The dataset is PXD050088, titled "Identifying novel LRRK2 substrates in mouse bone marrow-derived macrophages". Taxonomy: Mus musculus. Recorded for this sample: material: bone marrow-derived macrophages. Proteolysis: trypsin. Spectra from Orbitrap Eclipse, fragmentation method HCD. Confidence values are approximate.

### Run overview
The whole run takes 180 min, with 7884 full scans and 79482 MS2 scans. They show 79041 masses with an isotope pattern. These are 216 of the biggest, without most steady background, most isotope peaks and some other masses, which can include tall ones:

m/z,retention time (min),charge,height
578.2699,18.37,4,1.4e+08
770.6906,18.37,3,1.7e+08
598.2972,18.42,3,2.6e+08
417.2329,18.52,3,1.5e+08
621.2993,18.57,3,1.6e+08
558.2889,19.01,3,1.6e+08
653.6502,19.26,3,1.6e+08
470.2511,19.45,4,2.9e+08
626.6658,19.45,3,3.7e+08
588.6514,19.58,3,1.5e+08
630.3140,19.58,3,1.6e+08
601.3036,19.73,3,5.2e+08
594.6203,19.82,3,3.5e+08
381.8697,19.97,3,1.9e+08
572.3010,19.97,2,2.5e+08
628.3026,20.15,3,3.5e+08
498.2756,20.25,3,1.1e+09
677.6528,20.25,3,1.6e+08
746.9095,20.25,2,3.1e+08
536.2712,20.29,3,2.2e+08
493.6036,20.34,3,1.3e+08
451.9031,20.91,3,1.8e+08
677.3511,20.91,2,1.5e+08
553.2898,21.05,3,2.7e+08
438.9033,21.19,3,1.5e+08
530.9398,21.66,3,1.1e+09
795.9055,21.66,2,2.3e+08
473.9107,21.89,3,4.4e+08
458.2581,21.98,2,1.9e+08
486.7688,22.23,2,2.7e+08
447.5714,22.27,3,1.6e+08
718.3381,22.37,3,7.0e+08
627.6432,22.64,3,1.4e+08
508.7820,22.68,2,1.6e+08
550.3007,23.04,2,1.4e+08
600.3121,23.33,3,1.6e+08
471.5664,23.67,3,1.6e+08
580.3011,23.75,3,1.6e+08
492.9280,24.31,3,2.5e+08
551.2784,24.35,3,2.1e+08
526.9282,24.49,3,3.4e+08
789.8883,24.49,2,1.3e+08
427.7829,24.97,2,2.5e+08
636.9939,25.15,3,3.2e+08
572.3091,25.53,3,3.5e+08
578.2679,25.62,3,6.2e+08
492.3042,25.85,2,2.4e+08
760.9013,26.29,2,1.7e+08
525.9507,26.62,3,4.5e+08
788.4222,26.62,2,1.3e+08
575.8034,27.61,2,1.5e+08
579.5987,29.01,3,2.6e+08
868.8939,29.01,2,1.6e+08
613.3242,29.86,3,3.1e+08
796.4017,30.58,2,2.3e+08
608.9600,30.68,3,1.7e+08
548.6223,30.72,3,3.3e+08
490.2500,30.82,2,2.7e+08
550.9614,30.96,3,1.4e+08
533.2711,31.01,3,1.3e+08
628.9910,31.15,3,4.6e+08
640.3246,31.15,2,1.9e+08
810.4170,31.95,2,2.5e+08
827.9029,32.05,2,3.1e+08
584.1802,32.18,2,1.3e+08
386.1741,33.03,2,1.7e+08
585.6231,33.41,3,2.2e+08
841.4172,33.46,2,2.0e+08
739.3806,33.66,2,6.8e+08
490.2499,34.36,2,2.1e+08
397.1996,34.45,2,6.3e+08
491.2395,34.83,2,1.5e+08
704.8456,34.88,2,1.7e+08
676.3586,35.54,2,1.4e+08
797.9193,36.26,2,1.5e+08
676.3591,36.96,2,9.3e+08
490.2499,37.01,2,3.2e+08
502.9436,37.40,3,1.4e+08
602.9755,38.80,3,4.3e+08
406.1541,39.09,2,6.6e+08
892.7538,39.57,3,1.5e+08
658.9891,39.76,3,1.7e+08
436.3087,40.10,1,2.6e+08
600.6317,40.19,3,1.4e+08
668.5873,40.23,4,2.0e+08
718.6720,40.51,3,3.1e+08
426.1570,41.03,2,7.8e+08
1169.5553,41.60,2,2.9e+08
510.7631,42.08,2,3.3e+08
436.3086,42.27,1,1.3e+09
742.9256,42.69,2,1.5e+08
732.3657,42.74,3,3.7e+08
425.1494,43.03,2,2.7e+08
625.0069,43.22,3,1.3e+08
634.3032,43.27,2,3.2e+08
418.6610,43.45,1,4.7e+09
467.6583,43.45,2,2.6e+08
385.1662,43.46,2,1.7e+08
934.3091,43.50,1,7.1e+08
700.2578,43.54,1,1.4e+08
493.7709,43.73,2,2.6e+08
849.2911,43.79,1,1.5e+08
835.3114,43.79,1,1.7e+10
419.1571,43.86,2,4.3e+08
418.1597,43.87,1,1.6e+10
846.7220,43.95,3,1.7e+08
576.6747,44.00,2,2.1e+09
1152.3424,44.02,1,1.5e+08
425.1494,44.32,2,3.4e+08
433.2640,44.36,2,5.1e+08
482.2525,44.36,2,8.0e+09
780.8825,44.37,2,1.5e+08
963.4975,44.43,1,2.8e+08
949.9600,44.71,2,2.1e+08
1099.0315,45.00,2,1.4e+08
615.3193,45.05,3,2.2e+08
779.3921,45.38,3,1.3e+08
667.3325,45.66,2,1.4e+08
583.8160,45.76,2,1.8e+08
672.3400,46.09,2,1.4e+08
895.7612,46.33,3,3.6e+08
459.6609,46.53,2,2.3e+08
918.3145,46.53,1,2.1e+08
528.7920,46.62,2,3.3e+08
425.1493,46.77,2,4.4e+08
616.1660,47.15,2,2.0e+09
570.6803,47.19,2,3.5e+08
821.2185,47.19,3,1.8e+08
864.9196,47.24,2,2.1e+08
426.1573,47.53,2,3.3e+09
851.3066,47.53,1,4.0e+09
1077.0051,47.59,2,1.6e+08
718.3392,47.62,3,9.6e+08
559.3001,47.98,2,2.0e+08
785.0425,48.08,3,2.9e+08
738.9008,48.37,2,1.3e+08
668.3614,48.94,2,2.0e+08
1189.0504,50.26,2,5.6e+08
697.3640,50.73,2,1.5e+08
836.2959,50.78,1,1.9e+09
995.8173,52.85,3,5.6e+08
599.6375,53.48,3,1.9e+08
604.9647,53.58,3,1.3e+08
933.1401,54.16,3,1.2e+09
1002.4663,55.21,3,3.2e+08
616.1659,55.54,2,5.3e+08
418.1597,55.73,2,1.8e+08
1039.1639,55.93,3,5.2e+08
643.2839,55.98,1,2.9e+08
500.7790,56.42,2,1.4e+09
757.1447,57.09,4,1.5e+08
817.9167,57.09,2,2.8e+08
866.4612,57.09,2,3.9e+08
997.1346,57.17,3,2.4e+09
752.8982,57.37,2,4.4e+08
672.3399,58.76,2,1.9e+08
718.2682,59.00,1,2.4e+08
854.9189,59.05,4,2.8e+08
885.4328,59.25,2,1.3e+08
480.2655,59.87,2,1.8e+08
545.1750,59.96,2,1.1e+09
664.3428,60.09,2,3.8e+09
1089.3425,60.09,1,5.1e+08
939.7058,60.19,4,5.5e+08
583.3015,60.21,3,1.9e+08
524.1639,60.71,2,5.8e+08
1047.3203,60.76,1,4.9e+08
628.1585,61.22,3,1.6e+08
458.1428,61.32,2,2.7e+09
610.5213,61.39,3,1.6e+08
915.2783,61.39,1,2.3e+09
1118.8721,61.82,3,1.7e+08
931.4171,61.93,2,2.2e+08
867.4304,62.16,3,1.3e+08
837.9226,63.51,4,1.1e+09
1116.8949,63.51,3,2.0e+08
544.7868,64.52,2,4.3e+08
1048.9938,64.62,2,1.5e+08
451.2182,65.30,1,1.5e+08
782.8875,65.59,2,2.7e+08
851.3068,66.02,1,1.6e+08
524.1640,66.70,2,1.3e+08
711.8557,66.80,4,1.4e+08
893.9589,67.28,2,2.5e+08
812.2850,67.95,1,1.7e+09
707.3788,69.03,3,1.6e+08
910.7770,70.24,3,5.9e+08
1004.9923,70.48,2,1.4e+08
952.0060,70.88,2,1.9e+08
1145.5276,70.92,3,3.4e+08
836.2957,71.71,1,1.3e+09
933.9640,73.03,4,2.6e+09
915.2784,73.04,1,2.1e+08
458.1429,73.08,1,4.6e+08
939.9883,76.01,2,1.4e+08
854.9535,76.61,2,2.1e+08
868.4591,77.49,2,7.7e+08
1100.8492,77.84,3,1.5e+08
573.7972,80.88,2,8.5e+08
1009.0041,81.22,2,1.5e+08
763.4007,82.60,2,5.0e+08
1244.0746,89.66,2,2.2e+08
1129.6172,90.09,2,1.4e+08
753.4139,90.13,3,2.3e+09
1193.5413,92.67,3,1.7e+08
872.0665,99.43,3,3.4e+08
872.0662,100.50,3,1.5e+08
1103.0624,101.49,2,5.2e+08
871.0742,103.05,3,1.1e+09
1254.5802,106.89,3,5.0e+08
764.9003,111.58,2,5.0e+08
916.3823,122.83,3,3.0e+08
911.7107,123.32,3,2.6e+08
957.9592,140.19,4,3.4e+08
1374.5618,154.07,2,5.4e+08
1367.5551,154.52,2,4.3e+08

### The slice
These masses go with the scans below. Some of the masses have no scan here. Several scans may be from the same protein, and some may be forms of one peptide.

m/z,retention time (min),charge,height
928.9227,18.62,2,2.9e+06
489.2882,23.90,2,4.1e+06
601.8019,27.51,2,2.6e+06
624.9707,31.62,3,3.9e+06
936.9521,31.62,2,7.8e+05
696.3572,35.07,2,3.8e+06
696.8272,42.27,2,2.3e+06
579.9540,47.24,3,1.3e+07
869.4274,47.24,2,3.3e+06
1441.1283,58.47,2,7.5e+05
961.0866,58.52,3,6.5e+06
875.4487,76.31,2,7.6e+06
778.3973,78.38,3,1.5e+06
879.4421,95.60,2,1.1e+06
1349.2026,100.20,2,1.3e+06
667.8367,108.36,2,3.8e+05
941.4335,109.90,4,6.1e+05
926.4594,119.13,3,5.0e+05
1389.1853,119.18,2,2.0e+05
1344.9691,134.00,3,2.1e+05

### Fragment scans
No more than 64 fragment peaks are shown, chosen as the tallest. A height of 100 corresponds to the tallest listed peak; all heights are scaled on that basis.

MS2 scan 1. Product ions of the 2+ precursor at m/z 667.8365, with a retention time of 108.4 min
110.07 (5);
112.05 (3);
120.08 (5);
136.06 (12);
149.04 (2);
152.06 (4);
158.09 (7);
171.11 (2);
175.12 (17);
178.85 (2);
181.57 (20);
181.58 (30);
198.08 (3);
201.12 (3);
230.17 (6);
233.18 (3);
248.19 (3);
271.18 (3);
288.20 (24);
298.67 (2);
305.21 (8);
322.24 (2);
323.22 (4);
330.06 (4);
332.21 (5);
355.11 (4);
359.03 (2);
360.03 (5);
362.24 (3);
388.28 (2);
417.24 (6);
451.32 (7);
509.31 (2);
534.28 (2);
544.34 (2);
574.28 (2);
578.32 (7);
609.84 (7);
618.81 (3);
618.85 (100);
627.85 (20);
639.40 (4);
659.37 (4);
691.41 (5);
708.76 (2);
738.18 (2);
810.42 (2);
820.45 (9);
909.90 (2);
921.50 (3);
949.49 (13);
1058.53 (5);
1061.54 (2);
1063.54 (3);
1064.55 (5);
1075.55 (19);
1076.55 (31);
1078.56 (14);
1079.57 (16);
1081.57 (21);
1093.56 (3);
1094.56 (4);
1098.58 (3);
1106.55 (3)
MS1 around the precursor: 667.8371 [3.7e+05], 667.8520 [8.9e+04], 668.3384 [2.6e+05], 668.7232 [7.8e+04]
Likeliest peptide: [+304.2071]-GFS[+79.9663]LEELR
How sure: confident
Matched peaks: immonium F = 120.08, y1-NH3 = 158.09, y1 = 175.12, y2-NH3 = 271.18, y2 = 288.20, whole tag = 305.21, b1 = 362.24, y3 = 417.24, b2 = 509.31, b3-H3PO4 = 578.32, p-H3PO4^2 = 618.85, y5 = 659.37, b4-H3PO4 = 691.41, b5-H3PO4 = 820.45, b6-H3PO4 = 949.49

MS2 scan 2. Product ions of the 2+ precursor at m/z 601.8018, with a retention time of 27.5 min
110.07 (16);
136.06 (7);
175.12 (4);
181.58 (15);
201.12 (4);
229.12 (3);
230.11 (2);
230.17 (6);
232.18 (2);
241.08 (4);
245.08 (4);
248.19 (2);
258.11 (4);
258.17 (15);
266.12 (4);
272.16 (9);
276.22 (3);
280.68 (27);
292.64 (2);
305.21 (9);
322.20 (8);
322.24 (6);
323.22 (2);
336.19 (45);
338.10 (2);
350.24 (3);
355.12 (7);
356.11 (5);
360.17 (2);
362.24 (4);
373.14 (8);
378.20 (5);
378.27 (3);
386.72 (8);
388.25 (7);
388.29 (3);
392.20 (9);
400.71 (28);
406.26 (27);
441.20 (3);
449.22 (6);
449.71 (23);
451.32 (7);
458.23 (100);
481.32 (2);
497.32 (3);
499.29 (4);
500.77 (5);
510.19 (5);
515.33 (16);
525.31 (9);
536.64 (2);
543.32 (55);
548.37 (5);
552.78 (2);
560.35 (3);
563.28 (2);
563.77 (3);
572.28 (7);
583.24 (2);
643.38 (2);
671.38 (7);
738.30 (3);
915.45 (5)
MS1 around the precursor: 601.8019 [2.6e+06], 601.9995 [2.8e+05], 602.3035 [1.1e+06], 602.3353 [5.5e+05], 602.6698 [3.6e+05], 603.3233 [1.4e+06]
Likeliest peptide: not identified

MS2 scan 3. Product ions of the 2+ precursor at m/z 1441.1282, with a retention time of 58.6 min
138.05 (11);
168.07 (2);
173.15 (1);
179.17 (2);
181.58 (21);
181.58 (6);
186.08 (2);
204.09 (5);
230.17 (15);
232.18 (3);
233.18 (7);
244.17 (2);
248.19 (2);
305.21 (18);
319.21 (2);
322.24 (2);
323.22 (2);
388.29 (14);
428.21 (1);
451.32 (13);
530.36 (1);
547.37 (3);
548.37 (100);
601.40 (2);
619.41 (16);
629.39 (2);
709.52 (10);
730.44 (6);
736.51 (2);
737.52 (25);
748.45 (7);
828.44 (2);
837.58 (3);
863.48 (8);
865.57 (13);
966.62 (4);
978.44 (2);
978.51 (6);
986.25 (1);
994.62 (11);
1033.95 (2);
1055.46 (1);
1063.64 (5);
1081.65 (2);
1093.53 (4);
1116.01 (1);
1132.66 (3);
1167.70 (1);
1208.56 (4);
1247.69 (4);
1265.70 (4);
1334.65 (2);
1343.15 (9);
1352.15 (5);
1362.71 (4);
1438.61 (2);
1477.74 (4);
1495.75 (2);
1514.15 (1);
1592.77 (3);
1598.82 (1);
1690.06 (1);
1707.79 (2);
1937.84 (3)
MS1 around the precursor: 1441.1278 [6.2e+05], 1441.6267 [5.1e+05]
Likeliest peptide: [+304.2071]-K[+304.2071]QES[+79.9663]S[+79.9663]DDDDDDDEAPK[+304.2071]
How sure: confident
Matched peaks: whole tag = 305.21, y1 = 451.32, y2-H2O = 530.36, y2 = 548.37, y3-H2O = 601.40, y3 = 619.41, a1 = 709.52, y4-H2O = 730.44, b1 = 737.52, y4 = 748.45, a2 = 837.58, y5 = 863.48, b2 = 865.57, a3 = 966.62, y6 = 978.51, b3 = 994.62, b4-H3PO4 = 1063.64, y7 = 1093.53, y8 = 1208.56, y10 = 1438.61

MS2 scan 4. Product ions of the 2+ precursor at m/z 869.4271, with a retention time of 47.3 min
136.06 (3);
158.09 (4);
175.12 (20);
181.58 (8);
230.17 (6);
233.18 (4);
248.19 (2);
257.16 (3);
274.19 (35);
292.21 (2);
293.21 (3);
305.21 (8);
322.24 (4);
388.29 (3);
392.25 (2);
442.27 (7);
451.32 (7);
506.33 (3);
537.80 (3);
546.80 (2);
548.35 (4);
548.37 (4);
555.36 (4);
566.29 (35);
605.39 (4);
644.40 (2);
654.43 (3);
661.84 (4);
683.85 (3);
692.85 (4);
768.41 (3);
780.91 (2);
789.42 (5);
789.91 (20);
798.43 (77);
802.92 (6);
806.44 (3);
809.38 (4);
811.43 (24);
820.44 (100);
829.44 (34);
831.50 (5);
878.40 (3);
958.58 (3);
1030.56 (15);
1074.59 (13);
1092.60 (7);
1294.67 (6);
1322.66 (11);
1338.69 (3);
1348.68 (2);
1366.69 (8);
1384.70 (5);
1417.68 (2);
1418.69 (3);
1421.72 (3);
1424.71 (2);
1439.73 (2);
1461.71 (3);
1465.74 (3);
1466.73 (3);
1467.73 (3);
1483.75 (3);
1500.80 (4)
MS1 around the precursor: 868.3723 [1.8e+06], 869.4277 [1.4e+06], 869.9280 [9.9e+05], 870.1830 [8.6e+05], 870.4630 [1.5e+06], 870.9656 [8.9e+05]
Likeliest peptide: [+304.2071]-SRLTS[+79.9663]QDYEVR
How sure: probable
Close rivals: [+304.2071]-SRLT[+79.9663]SQDYEVR - unlikely
Positional isomers that this scan does not fully resolve.
Matched peaks (top candidate): y1-NH3 = 158.09, y1 = 175.12, y2-NH3 = 257.16, y2 = 274.19, whole tag = 305.21, b1 = 392.25, b7-H3PO4^2 = 537.80, b2 = 548.35, y4 = 566.29, b3-NH3 = 644.40, b9-H3PO4^2 = 683.85, y6 = 809.38, p-H3PO4^2 = 820.44, b5-H3PO4 = 831.50, y7-H3PO4 = 878.40, b7-H3PO4 = 1074.59, b9-H3PO4 = 1366.69

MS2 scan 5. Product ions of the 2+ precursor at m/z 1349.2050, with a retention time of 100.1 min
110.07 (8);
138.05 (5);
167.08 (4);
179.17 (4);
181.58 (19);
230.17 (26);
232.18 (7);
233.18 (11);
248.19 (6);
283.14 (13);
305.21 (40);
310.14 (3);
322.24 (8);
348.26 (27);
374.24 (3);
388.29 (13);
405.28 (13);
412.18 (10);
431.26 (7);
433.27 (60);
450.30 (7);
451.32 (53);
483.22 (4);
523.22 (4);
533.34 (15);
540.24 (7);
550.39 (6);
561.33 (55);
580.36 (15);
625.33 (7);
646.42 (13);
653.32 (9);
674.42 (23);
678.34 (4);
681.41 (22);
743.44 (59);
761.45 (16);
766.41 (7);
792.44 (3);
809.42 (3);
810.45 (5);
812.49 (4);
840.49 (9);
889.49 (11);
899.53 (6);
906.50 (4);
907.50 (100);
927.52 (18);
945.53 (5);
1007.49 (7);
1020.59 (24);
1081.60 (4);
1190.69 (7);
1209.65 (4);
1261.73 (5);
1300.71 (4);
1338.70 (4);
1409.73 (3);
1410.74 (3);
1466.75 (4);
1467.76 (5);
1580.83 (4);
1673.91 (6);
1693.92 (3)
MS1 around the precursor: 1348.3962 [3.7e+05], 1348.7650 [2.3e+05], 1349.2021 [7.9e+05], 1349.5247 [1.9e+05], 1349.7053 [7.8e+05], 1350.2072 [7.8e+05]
Likeliest peptide: [+304.2071]-QQLSPS[+79.9663]PGQEAGILPETEK[+304.2071]
How sure: likely
Close rivals: [+304.2071]-QQLS[+79.9663]PSPGQEAGILPETEK[+304.2071] - unlikely
Positional isomers that this scan does not fully resolve.
Matched peaks (top candidate): int PGQ = 283.14, whole tag = 305.21, a1 = 405.28, int PGQE = 412.18, b1 = 433.27, y1 = 451.32, int PGQEA = 483.22, a2 = 533.34, int PGQEAG = 540.24, b2 = 561.33, y2 = 580.36, a3 = 646.42, b3 = 674.42, y3 = 681.41, b4-H2O = 743.44, b4 = 761.45, y4-H2O = 792.44, y4 = 810.45, b5-H2O = 840.49, y5-H2O = 889.49, y5 = 907.50, b6-H3PO4 = 927.52, b6-H2O = 1007.49, y6 = 1020.59, b8-H3PO4 = 1081.60, y8 = 1190.69, b9-H3PO4 = 1209.65, y9 = 1261.73, b10-H3PO4 = 1338.70, b11-H3PO4 = 1409.73, b11-H3PO4 13C = 1410.74, b12-H3PO4 = 1466.75, b12-H3PO4 13C = 1467.76

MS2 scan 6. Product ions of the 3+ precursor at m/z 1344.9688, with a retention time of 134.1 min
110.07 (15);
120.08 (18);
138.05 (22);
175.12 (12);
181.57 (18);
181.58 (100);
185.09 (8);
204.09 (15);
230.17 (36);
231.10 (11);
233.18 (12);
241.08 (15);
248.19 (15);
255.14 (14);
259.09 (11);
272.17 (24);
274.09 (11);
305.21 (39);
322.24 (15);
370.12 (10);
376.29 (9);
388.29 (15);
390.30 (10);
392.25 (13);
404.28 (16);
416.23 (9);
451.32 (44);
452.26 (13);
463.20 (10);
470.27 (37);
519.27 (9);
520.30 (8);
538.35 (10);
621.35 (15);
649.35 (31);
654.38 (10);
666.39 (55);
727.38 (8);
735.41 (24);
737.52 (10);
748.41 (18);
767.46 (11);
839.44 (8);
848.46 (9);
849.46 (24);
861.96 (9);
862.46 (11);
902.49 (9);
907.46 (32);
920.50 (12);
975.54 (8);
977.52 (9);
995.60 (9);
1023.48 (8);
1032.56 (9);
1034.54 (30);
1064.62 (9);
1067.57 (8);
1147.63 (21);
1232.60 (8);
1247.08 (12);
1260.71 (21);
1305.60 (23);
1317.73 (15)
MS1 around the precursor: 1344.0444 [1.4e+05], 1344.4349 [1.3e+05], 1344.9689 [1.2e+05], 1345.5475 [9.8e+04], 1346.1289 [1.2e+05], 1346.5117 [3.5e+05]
Likeliest peptide: [+304.2071]-SQEVTAGGILGPGNHLLDS[+79.9663]PSLTPGEDGDS[+79.9663]PVPTPR at M+1
How sure: possible
Close rivals: [+304.2071]-SQEVTAGGILGPGNHLLDSPSLT[+79.9663]PGEDGDS[+79.9663]PVPTPR at M+1 - possible; [+304.2071]-SQEVTAGGILGPGNHLLDSPS[+79.9663]LTPGEDGDS[+79.9663]PVPTPR at M+1 - unlikely
Positional isomers that this scan does not fully resolve.
Matched peaks (top candidate): immonium H = 110.07, y1 = 175.12, int PS = 185.09, y2-NH3 = 255.14, y2 = 272.17, whole tag = 305.21, b1 = 392.25, y4-H2O = 452.26, y4 = 470.27, int PGNHL = 519.27, b2 = 520.30, a3 = 621.35, b3 = 649.35, y6 = 666.39, y7-H3PO4 = 735.41, b4 = 748.41, b5 = 849.46, b15^2 = 861.96, b15^2 13C = 862.46, b6-H2O = 902.49, y9-H3PO4 = 907.46, b6 = 920.50, b7 = 977.52, b18^2 = 1032.56, b8 = 1034.54, b9 = 1147.63, b10 = 1260.71, y13-H3PO4 = 1305.60, b11 = 1317.73

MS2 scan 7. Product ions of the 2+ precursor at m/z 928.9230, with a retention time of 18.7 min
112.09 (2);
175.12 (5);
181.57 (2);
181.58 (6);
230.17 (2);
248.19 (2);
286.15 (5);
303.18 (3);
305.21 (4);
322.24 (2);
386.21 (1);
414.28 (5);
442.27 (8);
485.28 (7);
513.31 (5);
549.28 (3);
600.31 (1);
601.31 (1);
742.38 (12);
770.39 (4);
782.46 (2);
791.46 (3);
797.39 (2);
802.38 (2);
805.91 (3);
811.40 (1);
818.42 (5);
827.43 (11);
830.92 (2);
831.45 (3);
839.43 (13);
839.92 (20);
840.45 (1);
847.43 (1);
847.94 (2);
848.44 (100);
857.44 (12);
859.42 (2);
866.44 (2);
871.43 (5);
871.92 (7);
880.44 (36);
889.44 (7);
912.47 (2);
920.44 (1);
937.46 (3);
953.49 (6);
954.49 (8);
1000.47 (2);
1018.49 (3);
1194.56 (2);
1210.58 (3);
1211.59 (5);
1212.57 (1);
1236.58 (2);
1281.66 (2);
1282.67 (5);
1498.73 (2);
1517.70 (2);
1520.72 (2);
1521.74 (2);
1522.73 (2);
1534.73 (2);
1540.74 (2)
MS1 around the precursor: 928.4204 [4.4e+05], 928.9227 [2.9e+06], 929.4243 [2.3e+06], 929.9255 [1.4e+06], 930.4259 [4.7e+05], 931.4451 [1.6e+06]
Likeliest peptide: [+304.2071]-HAGGDS[+79.9663]QRDVM[+15.9949]QR
How sure: probable
Matched peaks: immonium R-NH3 = 112.09, y1 = 175.12, y2-NH3 = 286.15, y2 = 303.18, whole tag = 305.21, y3-CH4SO = 386.21, a1 = 414.28, b1 = 442.27, y4-CH4SO = 485.28, b2 = 513.31, y4 = 549.28, y5-CH4SO = 600.31, b5 = 742.38, b6-H3PO4 = 811.40, b9-H3PO4 = 1210.58

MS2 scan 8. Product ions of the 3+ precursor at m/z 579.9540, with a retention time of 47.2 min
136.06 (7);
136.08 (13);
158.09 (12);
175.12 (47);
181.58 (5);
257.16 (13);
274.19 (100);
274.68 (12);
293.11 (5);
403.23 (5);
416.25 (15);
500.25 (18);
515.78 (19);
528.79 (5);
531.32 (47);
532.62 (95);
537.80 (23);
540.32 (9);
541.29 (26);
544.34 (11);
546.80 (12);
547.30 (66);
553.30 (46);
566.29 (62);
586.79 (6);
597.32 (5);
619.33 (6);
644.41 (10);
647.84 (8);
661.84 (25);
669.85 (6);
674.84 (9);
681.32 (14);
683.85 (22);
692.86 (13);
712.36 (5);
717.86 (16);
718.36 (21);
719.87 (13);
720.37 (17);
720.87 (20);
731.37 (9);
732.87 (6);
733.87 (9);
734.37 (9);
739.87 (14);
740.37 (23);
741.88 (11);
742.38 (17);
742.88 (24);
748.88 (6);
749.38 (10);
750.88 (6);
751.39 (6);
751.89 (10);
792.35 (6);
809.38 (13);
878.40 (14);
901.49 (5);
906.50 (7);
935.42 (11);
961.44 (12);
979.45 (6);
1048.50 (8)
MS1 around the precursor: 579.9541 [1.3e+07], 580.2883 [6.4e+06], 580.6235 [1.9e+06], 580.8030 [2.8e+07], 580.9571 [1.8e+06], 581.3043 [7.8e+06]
The same neutral mass as scan 4, at another charge and at about the same time. Shared peaks include that scan's y1, y2, y4 and y6.
Likeliest peptide: [+304.2071]-SRLTS[+79.9663]QDYEVR
How sure: probable
Matched peaks: immonium Y = 136.08, y1-NH3 = 158.09, y1 = 175.12, y2-NH3 = 257.16, y2 = 274.19, b2^2 = 274.68, int YE = 293.11, y3 = 403.23, b5-H3PO4^2 = 416.25, b2-NH3 = 531.32, b7-H3PO4^2 = 537.80, p-H3PO4^3 = 547.30, y4 = 566.29, b7^2 = 586.79, b8-H3PO4^2 = 619.33, b3-NH3 = 644.41, y5 = 681.32, b9-H3PO4^2 = 683.85, y6-NH3 = 792.35, y6 = 809.38, y7-H3PO4 = 878.40, y8-H3PO4 = 979.45

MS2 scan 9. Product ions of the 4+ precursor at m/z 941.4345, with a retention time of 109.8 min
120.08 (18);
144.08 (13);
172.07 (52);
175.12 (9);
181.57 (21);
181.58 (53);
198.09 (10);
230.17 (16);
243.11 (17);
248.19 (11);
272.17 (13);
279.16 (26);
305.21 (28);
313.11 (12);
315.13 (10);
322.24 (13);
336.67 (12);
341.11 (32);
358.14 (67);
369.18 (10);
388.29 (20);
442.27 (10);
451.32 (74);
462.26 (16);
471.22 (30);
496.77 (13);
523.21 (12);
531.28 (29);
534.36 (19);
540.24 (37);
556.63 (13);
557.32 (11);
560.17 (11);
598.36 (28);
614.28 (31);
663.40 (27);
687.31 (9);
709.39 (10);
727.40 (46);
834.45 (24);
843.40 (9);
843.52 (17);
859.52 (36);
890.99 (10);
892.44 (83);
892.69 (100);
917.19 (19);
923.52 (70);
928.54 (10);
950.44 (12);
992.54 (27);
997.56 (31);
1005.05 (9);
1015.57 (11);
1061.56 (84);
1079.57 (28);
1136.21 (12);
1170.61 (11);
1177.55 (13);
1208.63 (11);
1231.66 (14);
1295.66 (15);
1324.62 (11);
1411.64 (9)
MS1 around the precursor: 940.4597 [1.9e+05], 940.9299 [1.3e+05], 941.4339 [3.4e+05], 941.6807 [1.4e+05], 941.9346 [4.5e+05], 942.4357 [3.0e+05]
Likeliest peptide: [+304.2071]-HFSTLK[+304.2071]DDDLVEFS[+79.9663]DLES[+79.9663]EDDERPR
How sure: probable
Matched peaks: immonium F = 120.08, y1 = 175.12, y2 = 272.17, y4^2 = 279.16, whole tag = 305.21, y5^2 = 336.67, b1 = 442.27, b9^3 = 556.63, y4 = 557.32, y10-H3PO4^2 = 614.28, b9^2 = 834.45, b10^2 = 890.99, b12^2 = 1005.05, b15-H3PO4^2 = 1170.61

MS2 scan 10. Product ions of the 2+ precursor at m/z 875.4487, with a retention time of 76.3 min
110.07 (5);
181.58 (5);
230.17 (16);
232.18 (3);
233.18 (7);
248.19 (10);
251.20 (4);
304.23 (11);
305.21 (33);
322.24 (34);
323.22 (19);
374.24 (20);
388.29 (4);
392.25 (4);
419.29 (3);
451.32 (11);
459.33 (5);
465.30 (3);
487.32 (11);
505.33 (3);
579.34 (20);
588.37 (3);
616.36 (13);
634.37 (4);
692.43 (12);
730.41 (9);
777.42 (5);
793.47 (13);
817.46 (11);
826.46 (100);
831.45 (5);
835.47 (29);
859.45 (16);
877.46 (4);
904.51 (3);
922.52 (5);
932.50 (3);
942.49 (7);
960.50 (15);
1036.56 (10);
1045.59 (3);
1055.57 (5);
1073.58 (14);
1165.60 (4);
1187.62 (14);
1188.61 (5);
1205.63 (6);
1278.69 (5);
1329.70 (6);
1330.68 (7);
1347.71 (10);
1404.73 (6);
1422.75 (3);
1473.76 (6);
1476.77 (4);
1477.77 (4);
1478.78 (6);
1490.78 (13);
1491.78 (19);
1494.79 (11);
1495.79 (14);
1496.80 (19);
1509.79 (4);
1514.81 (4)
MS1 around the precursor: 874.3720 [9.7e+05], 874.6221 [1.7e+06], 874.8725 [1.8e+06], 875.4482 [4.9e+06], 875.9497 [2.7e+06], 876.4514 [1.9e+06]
Likeliest peptide: [+304.2071]-IS[+79.9663]QDELDNK[+304.2071]
How sure: probable
Close rivals: [+304.2071]-S[+79.9663]IQDELDNK[+304.2071] - unlikely
The order of two neighbouring residues is in doubt.
Matched peaks (top candidate): whole tag = 305.21, y1 = 451.32, b2-H3PO4 = 487.32, b4-H3PO4 = 730.41, y4 = 793.47, p-H3PO4^2 = 826.46, b5-H3PO4 = 859.45, y5-H2O = 904.51, y5 = 922.52, y7 = 1165.60

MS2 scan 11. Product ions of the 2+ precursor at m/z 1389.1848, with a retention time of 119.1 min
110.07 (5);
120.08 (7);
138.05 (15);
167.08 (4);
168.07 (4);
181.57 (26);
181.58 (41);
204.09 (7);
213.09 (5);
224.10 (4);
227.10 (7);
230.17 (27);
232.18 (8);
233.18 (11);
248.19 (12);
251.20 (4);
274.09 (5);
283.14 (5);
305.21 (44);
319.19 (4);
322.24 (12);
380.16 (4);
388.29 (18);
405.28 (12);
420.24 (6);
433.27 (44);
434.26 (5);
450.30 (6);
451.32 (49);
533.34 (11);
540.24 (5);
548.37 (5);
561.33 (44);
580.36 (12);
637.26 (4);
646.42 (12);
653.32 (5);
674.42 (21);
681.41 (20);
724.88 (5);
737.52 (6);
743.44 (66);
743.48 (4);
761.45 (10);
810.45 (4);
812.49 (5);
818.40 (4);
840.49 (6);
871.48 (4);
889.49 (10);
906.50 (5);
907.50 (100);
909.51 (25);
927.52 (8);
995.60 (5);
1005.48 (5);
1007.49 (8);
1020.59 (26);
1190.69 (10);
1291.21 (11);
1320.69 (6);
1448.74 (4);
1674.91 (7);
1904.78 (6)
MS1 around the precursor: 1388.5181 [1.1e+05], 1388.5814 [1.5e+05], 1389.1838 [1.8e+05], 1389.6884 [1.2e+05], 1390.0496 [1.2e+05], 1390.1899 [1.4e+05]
Likeliest peptide: [+304.2071]-QQLS[+79.9663]PS[+79.9663]PGQEAGILPETEK[+304.2071]
How sure: confident
Matched peaks: int PE = 227.10, int PGQ = 283.14, whole tag = 305.21, a1 = 405.28, b1 = 433.27, y1 = 451.32, a2 = 533.34, int PGQEAG = 540.24, b2 = 561.33, y2 = 580.36, a3 = 646.42, b3 = 674.42, y3 = 681.41, b4-H3PO4 = 743.44, y4 = 810.45, b5-H3PO4 = 840.49, y5-H2O = 889.49, y5 = 907.50, b6-H3PO4 = 1007.49, y6 = 1020.59, y8 = 1190.69

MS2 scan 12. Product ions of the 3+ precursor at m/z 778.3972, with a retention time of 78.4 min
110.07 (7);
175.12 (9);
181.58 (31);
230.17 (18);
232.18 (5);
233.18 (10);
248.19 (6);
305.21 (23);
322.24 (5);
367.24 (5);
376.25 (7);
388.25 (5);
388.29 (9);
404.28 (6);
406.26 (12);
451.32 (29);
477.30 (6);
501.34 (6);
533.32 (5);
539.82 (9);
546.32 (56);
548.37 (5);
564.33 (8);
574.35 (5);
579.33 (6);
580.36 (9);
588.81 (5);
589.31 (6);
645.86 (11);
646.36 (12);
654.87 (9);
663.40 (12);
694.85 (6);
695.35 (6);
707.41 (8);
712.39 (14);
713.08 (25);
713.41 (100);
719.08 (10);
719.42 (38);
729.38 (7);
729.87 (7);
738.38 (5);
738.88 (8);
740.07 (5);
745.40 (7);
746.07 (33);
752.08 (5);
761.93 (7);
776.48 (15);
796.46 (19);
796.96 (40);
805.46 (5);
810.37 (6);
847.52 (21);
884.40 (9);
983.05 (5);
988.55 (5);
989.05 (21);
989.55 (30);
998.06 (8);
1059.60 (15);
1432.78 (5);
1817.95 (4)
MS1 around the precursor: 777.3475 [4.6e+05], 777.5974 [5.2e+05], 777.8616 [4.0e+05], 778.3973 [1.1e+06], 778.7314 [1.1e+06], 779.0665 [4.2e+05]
Likeliest peptide: [+304.2071]-TAS[+79.9663]PS[+79.9663]PLRPDAPVEK[+304.2071]
How sure: confident
Matched peaks: whole tag = 305.21, int PLR = 367.24, b1 = 406.26, y1 = 451.32, b2 = 477.30, b3-H3PO4 = 546.32, int PLRPD = 579.33, y2 = 580.36, b8-H3PO4^2 = 588.81, b8-H3PO4^2 13C = 589.31, b10-H3PO4^2 = 694.85, b10-H3PO4^2 13C = 695.35, y4 = 776.48, y12-H3PO4^2 = 796.46, b5-H3PO4 = 810.37, y5 = 847.52, y7 = 1059.60

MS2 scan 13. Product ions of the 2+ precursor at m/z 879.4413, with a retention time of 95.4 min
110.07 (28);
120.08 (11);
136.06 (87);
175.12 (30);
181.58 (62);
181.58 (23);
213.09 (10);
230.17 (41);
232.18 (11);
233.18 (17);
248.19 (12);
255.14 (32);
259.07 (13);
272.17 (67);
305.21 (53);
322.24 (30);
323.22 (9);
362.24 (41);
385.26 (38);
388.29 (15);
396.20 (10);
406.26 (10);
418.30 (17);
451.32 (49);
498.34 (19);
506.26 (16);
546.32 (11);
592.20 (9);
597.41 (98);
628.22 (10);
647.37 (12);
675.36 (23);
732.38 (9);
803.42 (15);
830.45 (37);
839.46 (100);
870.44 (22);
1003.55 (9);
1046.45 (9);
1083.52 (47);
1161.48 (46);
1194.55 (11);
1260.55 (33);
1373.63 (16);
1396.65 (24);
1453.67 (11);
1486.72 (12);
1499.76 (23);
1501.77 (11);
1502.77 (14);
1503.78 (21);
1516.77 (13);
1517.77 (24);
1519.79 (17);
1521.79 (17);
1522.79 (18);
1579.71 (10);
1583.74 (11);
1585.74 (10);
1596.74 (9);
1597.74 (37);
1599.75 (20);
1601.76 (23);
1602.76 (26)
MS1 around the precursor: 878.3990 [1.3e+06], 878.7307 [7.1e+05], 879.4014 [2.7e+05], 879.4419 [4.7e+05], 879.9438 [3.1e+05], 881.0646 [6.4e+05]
Likeliest peptide: [+304.2071]-GPSEGAY[+79.9663]DVILPR
How sure: confident
Matched peaks: y1 = 175.12, y2-NH3 = 255.14, y2 = 272.17, whole tag = 305.21, b1 = 362.24, y3 = 385.26, y4 = 498.34, b3 = 546.32, y5 = 597.41, a4 = 647.37, b4 = 675.36, b5 = 732.38, b6 = 803.42, p-H3PO4^2 = 830.45, p-H2O^2 = 870.44, b7 = 1046.45, y9 = 1083.52, b8 = 1161.48, y10-H2O = 1194.55, b9 = 1260.55, b10 = 1373.63, y12 = 1396.65, b11 = 1486.72

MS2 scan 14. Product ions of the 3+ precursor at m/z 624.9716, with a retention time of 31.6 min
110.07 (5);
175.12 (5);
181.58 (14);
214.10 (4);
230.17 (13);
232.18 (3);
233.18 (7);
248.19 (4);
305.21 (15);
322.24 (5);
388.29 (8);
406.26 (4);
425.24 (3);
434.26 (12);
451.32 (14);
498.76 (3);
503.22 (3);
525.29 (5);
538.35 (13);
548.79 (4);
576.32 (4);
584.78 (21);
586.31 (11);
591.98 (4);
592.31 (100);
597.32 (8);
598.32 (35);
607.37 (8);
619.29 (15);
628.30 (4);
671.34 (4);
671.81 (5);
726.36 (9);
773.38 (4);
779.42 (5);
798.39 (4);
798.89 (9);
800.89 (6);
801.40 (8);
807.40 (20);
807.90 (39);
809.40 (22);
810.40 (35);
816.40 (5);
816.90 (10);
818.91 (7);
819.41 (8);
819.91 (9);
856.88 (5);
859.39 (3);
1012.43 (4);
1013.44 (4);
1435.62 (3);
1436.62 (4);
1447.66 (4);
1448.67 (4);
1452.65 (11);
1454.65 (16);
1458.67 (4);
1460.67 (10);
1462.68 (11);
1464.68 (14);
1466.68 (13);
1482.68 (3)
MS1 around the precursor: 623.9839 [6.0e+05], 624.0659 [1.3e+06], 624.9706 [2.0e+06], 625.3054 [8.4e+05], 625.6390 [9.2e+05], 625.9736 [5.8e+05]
Likeliest peptide: [+304.2071]-EYEGGRGDS[+79.9663]SK[+304.2071]
How sure: confident
Matched peaks: whole tag = 305.21, a1 = 406.26, b1 = 434.26, y1 = 451.32, b6^2 = 498.76, y8-H3PO4^2 = 525.29, y2 = 538.35, b8^2 = 584.78, p-H3PO4^3 = 592.31, b2 = 597.32, y3-H3PO4 = 607.37, p-NH3^3 = 619.29, y10-H3PO4^2 = 671.34, b3 = 726.36, y5-H3PO4 = 779.42, y5-H2O = 859.39

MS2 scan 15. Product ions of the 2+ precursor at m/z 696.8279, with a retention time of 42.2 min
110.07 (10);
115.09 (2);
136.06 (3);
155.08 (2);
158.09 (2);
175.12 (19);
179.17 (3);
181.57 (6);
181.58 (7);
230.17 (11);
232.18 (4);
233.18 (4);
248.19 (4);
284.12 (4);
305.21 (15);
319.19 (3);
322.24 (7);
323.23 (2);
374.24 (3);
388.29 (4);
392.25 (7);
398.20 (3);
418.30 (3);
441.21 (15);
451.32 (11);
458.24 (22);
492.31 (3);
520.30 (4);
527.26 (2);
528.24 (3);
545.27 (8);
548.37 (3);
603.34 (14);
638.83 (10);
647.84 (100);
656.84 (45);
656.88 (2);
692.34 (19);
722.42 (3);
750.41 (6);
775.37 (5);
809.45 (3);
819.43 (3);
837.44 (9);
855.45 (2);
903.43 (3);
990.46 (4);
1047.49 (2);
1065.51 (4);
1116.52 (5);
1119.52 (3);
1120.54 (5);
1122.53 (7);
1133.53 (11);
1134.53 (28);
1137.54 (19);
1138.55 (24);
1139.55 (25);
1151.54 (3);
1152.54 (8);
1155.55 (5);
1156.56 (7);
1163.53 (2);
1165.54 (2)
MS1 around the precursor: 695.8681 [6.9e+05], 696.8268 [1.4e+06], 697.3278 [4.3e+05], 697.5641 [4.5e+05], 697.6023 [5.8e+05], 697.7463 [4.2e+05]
Likeliest peptide: [+304.2071]-SQT[+79.9663]FSPGER
How sure: confident
Matched peaks: int PG = 155.08, y1-NH3 = 158.09, y1 = 175.12, int PGE = 284.12, whole tag = 305.21, b1 = 392.25, y4-NH3 = 441.21, y4 = 458.24, a2 = 492.31, b2 = 520.30, y5-H2O = 527.26, y5-NH3 = 528.24, y5 = 545.27, b3-H3PO4 = 603.34, p-H3PO4^2 = 647.84, y6 = 692.34, b4-H3PO4 = 750.41, y7-H3PO4 = 775.37, b5-H3PO4 = 837.44, y8-H3PO4 = 903.43

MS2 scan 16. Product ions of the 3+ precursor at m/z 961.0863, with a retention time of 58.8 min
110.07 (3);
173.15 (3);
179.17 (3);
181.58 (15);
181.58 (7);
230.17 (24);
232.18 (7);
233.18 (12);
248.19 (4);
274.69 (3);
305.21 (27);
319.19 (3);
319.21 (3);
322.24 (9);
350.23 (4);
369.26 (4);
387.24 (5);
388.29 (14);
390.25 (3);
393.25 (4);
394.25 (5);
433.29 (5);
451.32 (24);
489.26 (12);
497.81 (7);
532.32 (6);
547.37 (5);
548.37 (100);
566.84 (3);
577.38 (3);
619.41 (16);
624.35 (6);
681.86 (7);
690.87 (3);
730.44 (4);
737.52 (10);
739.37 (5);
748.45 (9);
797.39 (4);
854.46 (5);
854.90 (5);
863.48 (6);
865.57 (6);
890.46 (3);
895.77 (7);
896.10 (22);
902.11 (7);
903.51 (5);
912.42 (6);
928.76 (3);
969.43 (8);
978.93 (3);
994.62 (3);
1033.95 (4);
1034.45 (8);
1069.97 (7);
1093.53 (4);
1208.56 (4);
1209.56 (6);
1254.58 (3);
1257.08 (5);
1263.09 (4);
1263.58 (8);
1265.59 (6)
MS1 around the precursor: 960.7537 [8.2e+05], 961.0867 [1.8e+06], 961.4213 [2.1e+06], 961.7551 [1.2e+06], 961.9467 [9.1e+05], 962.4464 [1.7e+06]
The same neutral mass as scan 3, at another charge and at about the same time. Shared peaks include that scan's b3, y1, y2, y3, y4, y5, y7 and y8.
Likeliest peptide: [+304.2071]-K[+304.2071]QES[+79.9663]S[+79.9663]DDDDDDDEAPK[+304.2071]
How sure: confident
Matched peaks: y2^2 = 274.69, whole tag = 305.21, b1^2 = 369.26, b2^2 = 433.29, y1 = 451.32, b3^2 = 497.81, b4-H3PO4^2 = 532.32, y2 = 548.37, y3 = 619.41, y4-H2O = 730.44, b1 = 737.52, y4 = 748.45, y5 = 863.48, b2 = 865.57, b3 = 994.62, y7 = 1093.53, y8 = 1208.56

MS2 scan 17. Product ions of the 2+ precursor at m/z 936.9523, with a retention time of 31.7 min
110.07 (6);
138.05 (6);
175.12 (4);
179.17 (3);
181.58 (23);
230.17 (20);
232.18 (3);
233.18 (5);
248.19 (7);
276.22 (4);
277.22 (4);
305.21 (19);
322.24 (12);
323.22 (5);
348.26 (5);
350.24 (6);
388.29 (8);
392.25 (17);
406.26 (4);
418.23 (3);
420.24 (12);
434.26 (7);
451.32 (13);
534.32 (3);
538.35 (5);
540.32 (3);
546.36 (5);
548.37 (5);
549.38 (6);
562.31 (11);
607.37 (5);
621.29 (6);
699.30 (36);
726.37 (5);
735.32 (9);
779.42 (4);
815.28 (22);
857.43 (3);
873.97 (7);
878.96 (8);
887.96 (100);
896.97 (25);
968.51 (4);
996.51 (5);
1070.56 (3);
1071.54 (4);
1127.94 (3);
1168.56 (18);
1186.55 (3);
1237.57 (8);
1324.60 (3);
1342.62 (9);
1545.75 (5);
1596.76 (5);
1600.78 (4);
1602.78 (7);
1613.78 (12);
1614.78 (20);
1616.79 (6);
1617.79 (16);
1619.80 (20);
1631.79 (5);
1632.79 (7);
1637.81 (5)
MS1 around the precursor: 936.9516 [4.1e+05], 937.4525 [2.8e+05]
The same neutral mass as scan 14, in a different charge state and at about the same time. Shared peaks include that scan's b1, b3, y1 and y2.
Likeliest peptide: [+304.2071]-EYEGGRGDS[+79.9663]SK[+304.2071]
How sure: confident
Matched peaks: whole tag = 305.21, a1 = 406.26, b1 = 434.26, y1 = 451.32, y2 = 538.35, y3-H3PO4 = 607.37, b3 = 726.37, y5-H3PO4 = 779.42, p-H3PO4^2 = 887.96, a6 = 968.51, b6 = 996.51, b8 = 1168.56, b9-H3PO4 = 1237.57, b10-H3PO4 = 1324.60

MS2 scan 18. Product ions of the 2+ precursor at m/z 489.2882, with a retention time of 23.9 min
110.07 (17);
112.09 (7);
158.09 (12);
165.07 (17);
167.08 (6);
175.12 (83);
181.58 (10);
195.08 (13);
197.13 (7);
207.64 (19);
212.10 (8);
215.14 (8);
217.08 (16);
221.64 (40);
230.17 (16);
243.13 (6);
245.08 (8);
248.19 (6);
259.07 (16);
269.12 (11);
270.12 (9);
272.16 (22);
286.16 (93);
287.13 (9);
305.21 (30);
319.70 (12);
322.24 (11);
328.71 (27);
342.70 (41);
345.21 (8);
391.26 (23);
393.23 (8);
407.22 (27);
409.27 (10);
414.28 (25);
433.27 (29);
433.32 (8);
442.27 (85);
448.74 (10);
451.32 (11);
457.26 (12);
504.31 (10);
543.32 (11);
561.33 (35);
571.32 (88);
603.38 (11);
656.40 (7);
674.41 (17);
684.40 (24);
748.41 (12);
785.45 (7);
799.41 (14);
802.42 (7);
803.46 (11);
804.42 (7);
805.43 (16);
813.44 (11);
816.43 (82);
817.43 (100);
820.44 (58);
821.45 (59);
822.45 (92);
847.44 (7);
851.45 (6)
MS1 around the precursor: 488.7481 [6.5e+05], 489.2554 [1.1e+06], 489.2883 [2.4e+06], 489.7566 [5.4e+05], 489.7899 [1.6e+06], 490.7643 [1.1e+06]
Likeliest peptide: [+304.2071]-AGAVAER
How sure: probable
Matched peaks: immonium R-NH3 = 112.09, y1-NH3 = 158.09, y1 = 175.12, y2-NH3 = 287.13, whole tag = 305.21, b2 = 433.27, b3 = 504.31, b4 = 603.38, b5-H2O = 656.40, b5 = 674.41, b6-H2O = 785.45, b6 = 803.46

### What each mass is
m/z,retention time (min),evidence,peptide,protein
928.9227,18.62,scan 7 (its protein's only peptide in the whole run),[+304.2071]-HAGGDS[+79.9663]QRDVM[+15.9949]QR,Galnt7 (rests on one peptide)
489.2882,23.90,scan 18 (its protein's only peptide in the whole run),[+304.2071]-AGAVAER,Hexa (rests on one peptide)
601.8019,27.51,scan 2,unlabelled,-
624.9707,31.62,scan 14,[+304.2071]-EYEGGRGDS[+79.9663]SK[+304.2071],Ssrp1
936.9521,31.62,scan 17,[+304.2071]-EYEGGRGDS[+79.9663]SK[+304.2071],Ssrp1
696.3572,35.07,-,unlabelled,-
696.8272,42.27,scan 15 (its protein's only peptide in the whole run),[+304.2071]-SQT[+79.9663]FSPGER,Wwc2 (rests on one peptide)
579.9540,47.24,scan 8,[+304.2071]-SRLTS[+79.9663]QDYEVR,Chd8
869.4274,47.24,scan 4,[+304.2071]-SRLTS[+79.9663]QDYEVR (site uncertain),Chd8
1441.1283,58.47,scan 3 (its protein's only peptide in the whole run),[+304.2071]-K[+304.2071]QES[+79.9663]S[+79.9663]DDDDDDDEAPK[+304.2071],Chd2 (rests on one peptide)
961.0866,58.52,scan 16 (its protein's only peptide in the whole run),[+304.2071]-K[+304.2071]QES[+79.9663]S[+79.9663]DDDDDDDEAPK[+304.2071],Chd2 (rests on one peptide)
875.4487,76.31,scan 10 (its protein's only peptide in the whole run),[+304.2071]-IS[+79.9663]QDELDNK[+304.2071],Oosp3 (rests on one peptide)
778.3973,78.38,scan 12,[+304.2071]-TAS[+79.9663]PS[+79.9663]PLRPDAPVEK[+304.2071],Chd8
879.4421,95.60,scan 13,[+304.2071]-GPSEGAY[+79.9663]DVILPR,Gprc5c
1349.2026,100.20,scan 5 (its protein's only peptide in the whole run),[+304.2071]-QQLSPS[+79.9663]PGQEAGILPETEK[+304.2071] (site uncertain),Cpeb4 (rests on one peptide)
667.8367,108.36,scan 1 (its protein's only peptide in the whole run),[+304.2071]-GFS[+79.9663]LEELR,Rpl13 (rests on one peptide)
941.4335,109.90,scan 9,[+304.2071]-HFSTLK[+304.2071]DDDLVEFS[+79.9663]DLES[+79.9663]EDDERPR,Chd8
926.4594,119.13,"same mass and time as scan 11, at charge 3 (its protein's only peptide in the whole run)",[+304.2071]-QQLS[+79.9663]PS[+79.9663]PGQEAGILPETEK[+304.2071],Cpeb4 (rests on one peptide)
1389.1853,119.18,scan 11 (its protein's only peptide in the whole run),[+304.2071]-QQLS[+79.9663]PS[+79.9663]PGQEAGILPETEK[+304.2071],Cpeb4 (rests on one peptide)
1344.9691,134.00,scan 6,[+304.2071]-SQEVTAGGILGPGNHLLDS[+79.9663]PSLTPGEDGDS[+79.9663]PVPTPR at M+1 (site uncertain),Chd8

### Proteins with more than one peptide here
- Scans 4, 6, 8, 9 and 12: 4 peptides of Chromodomain-helicase-DNA-binding protein 8 (Chd8, Q09XV5). These scans cover residues 1409-1433, 1995-2009, 2036-2046 and 2184-2219 of its 2582 residues.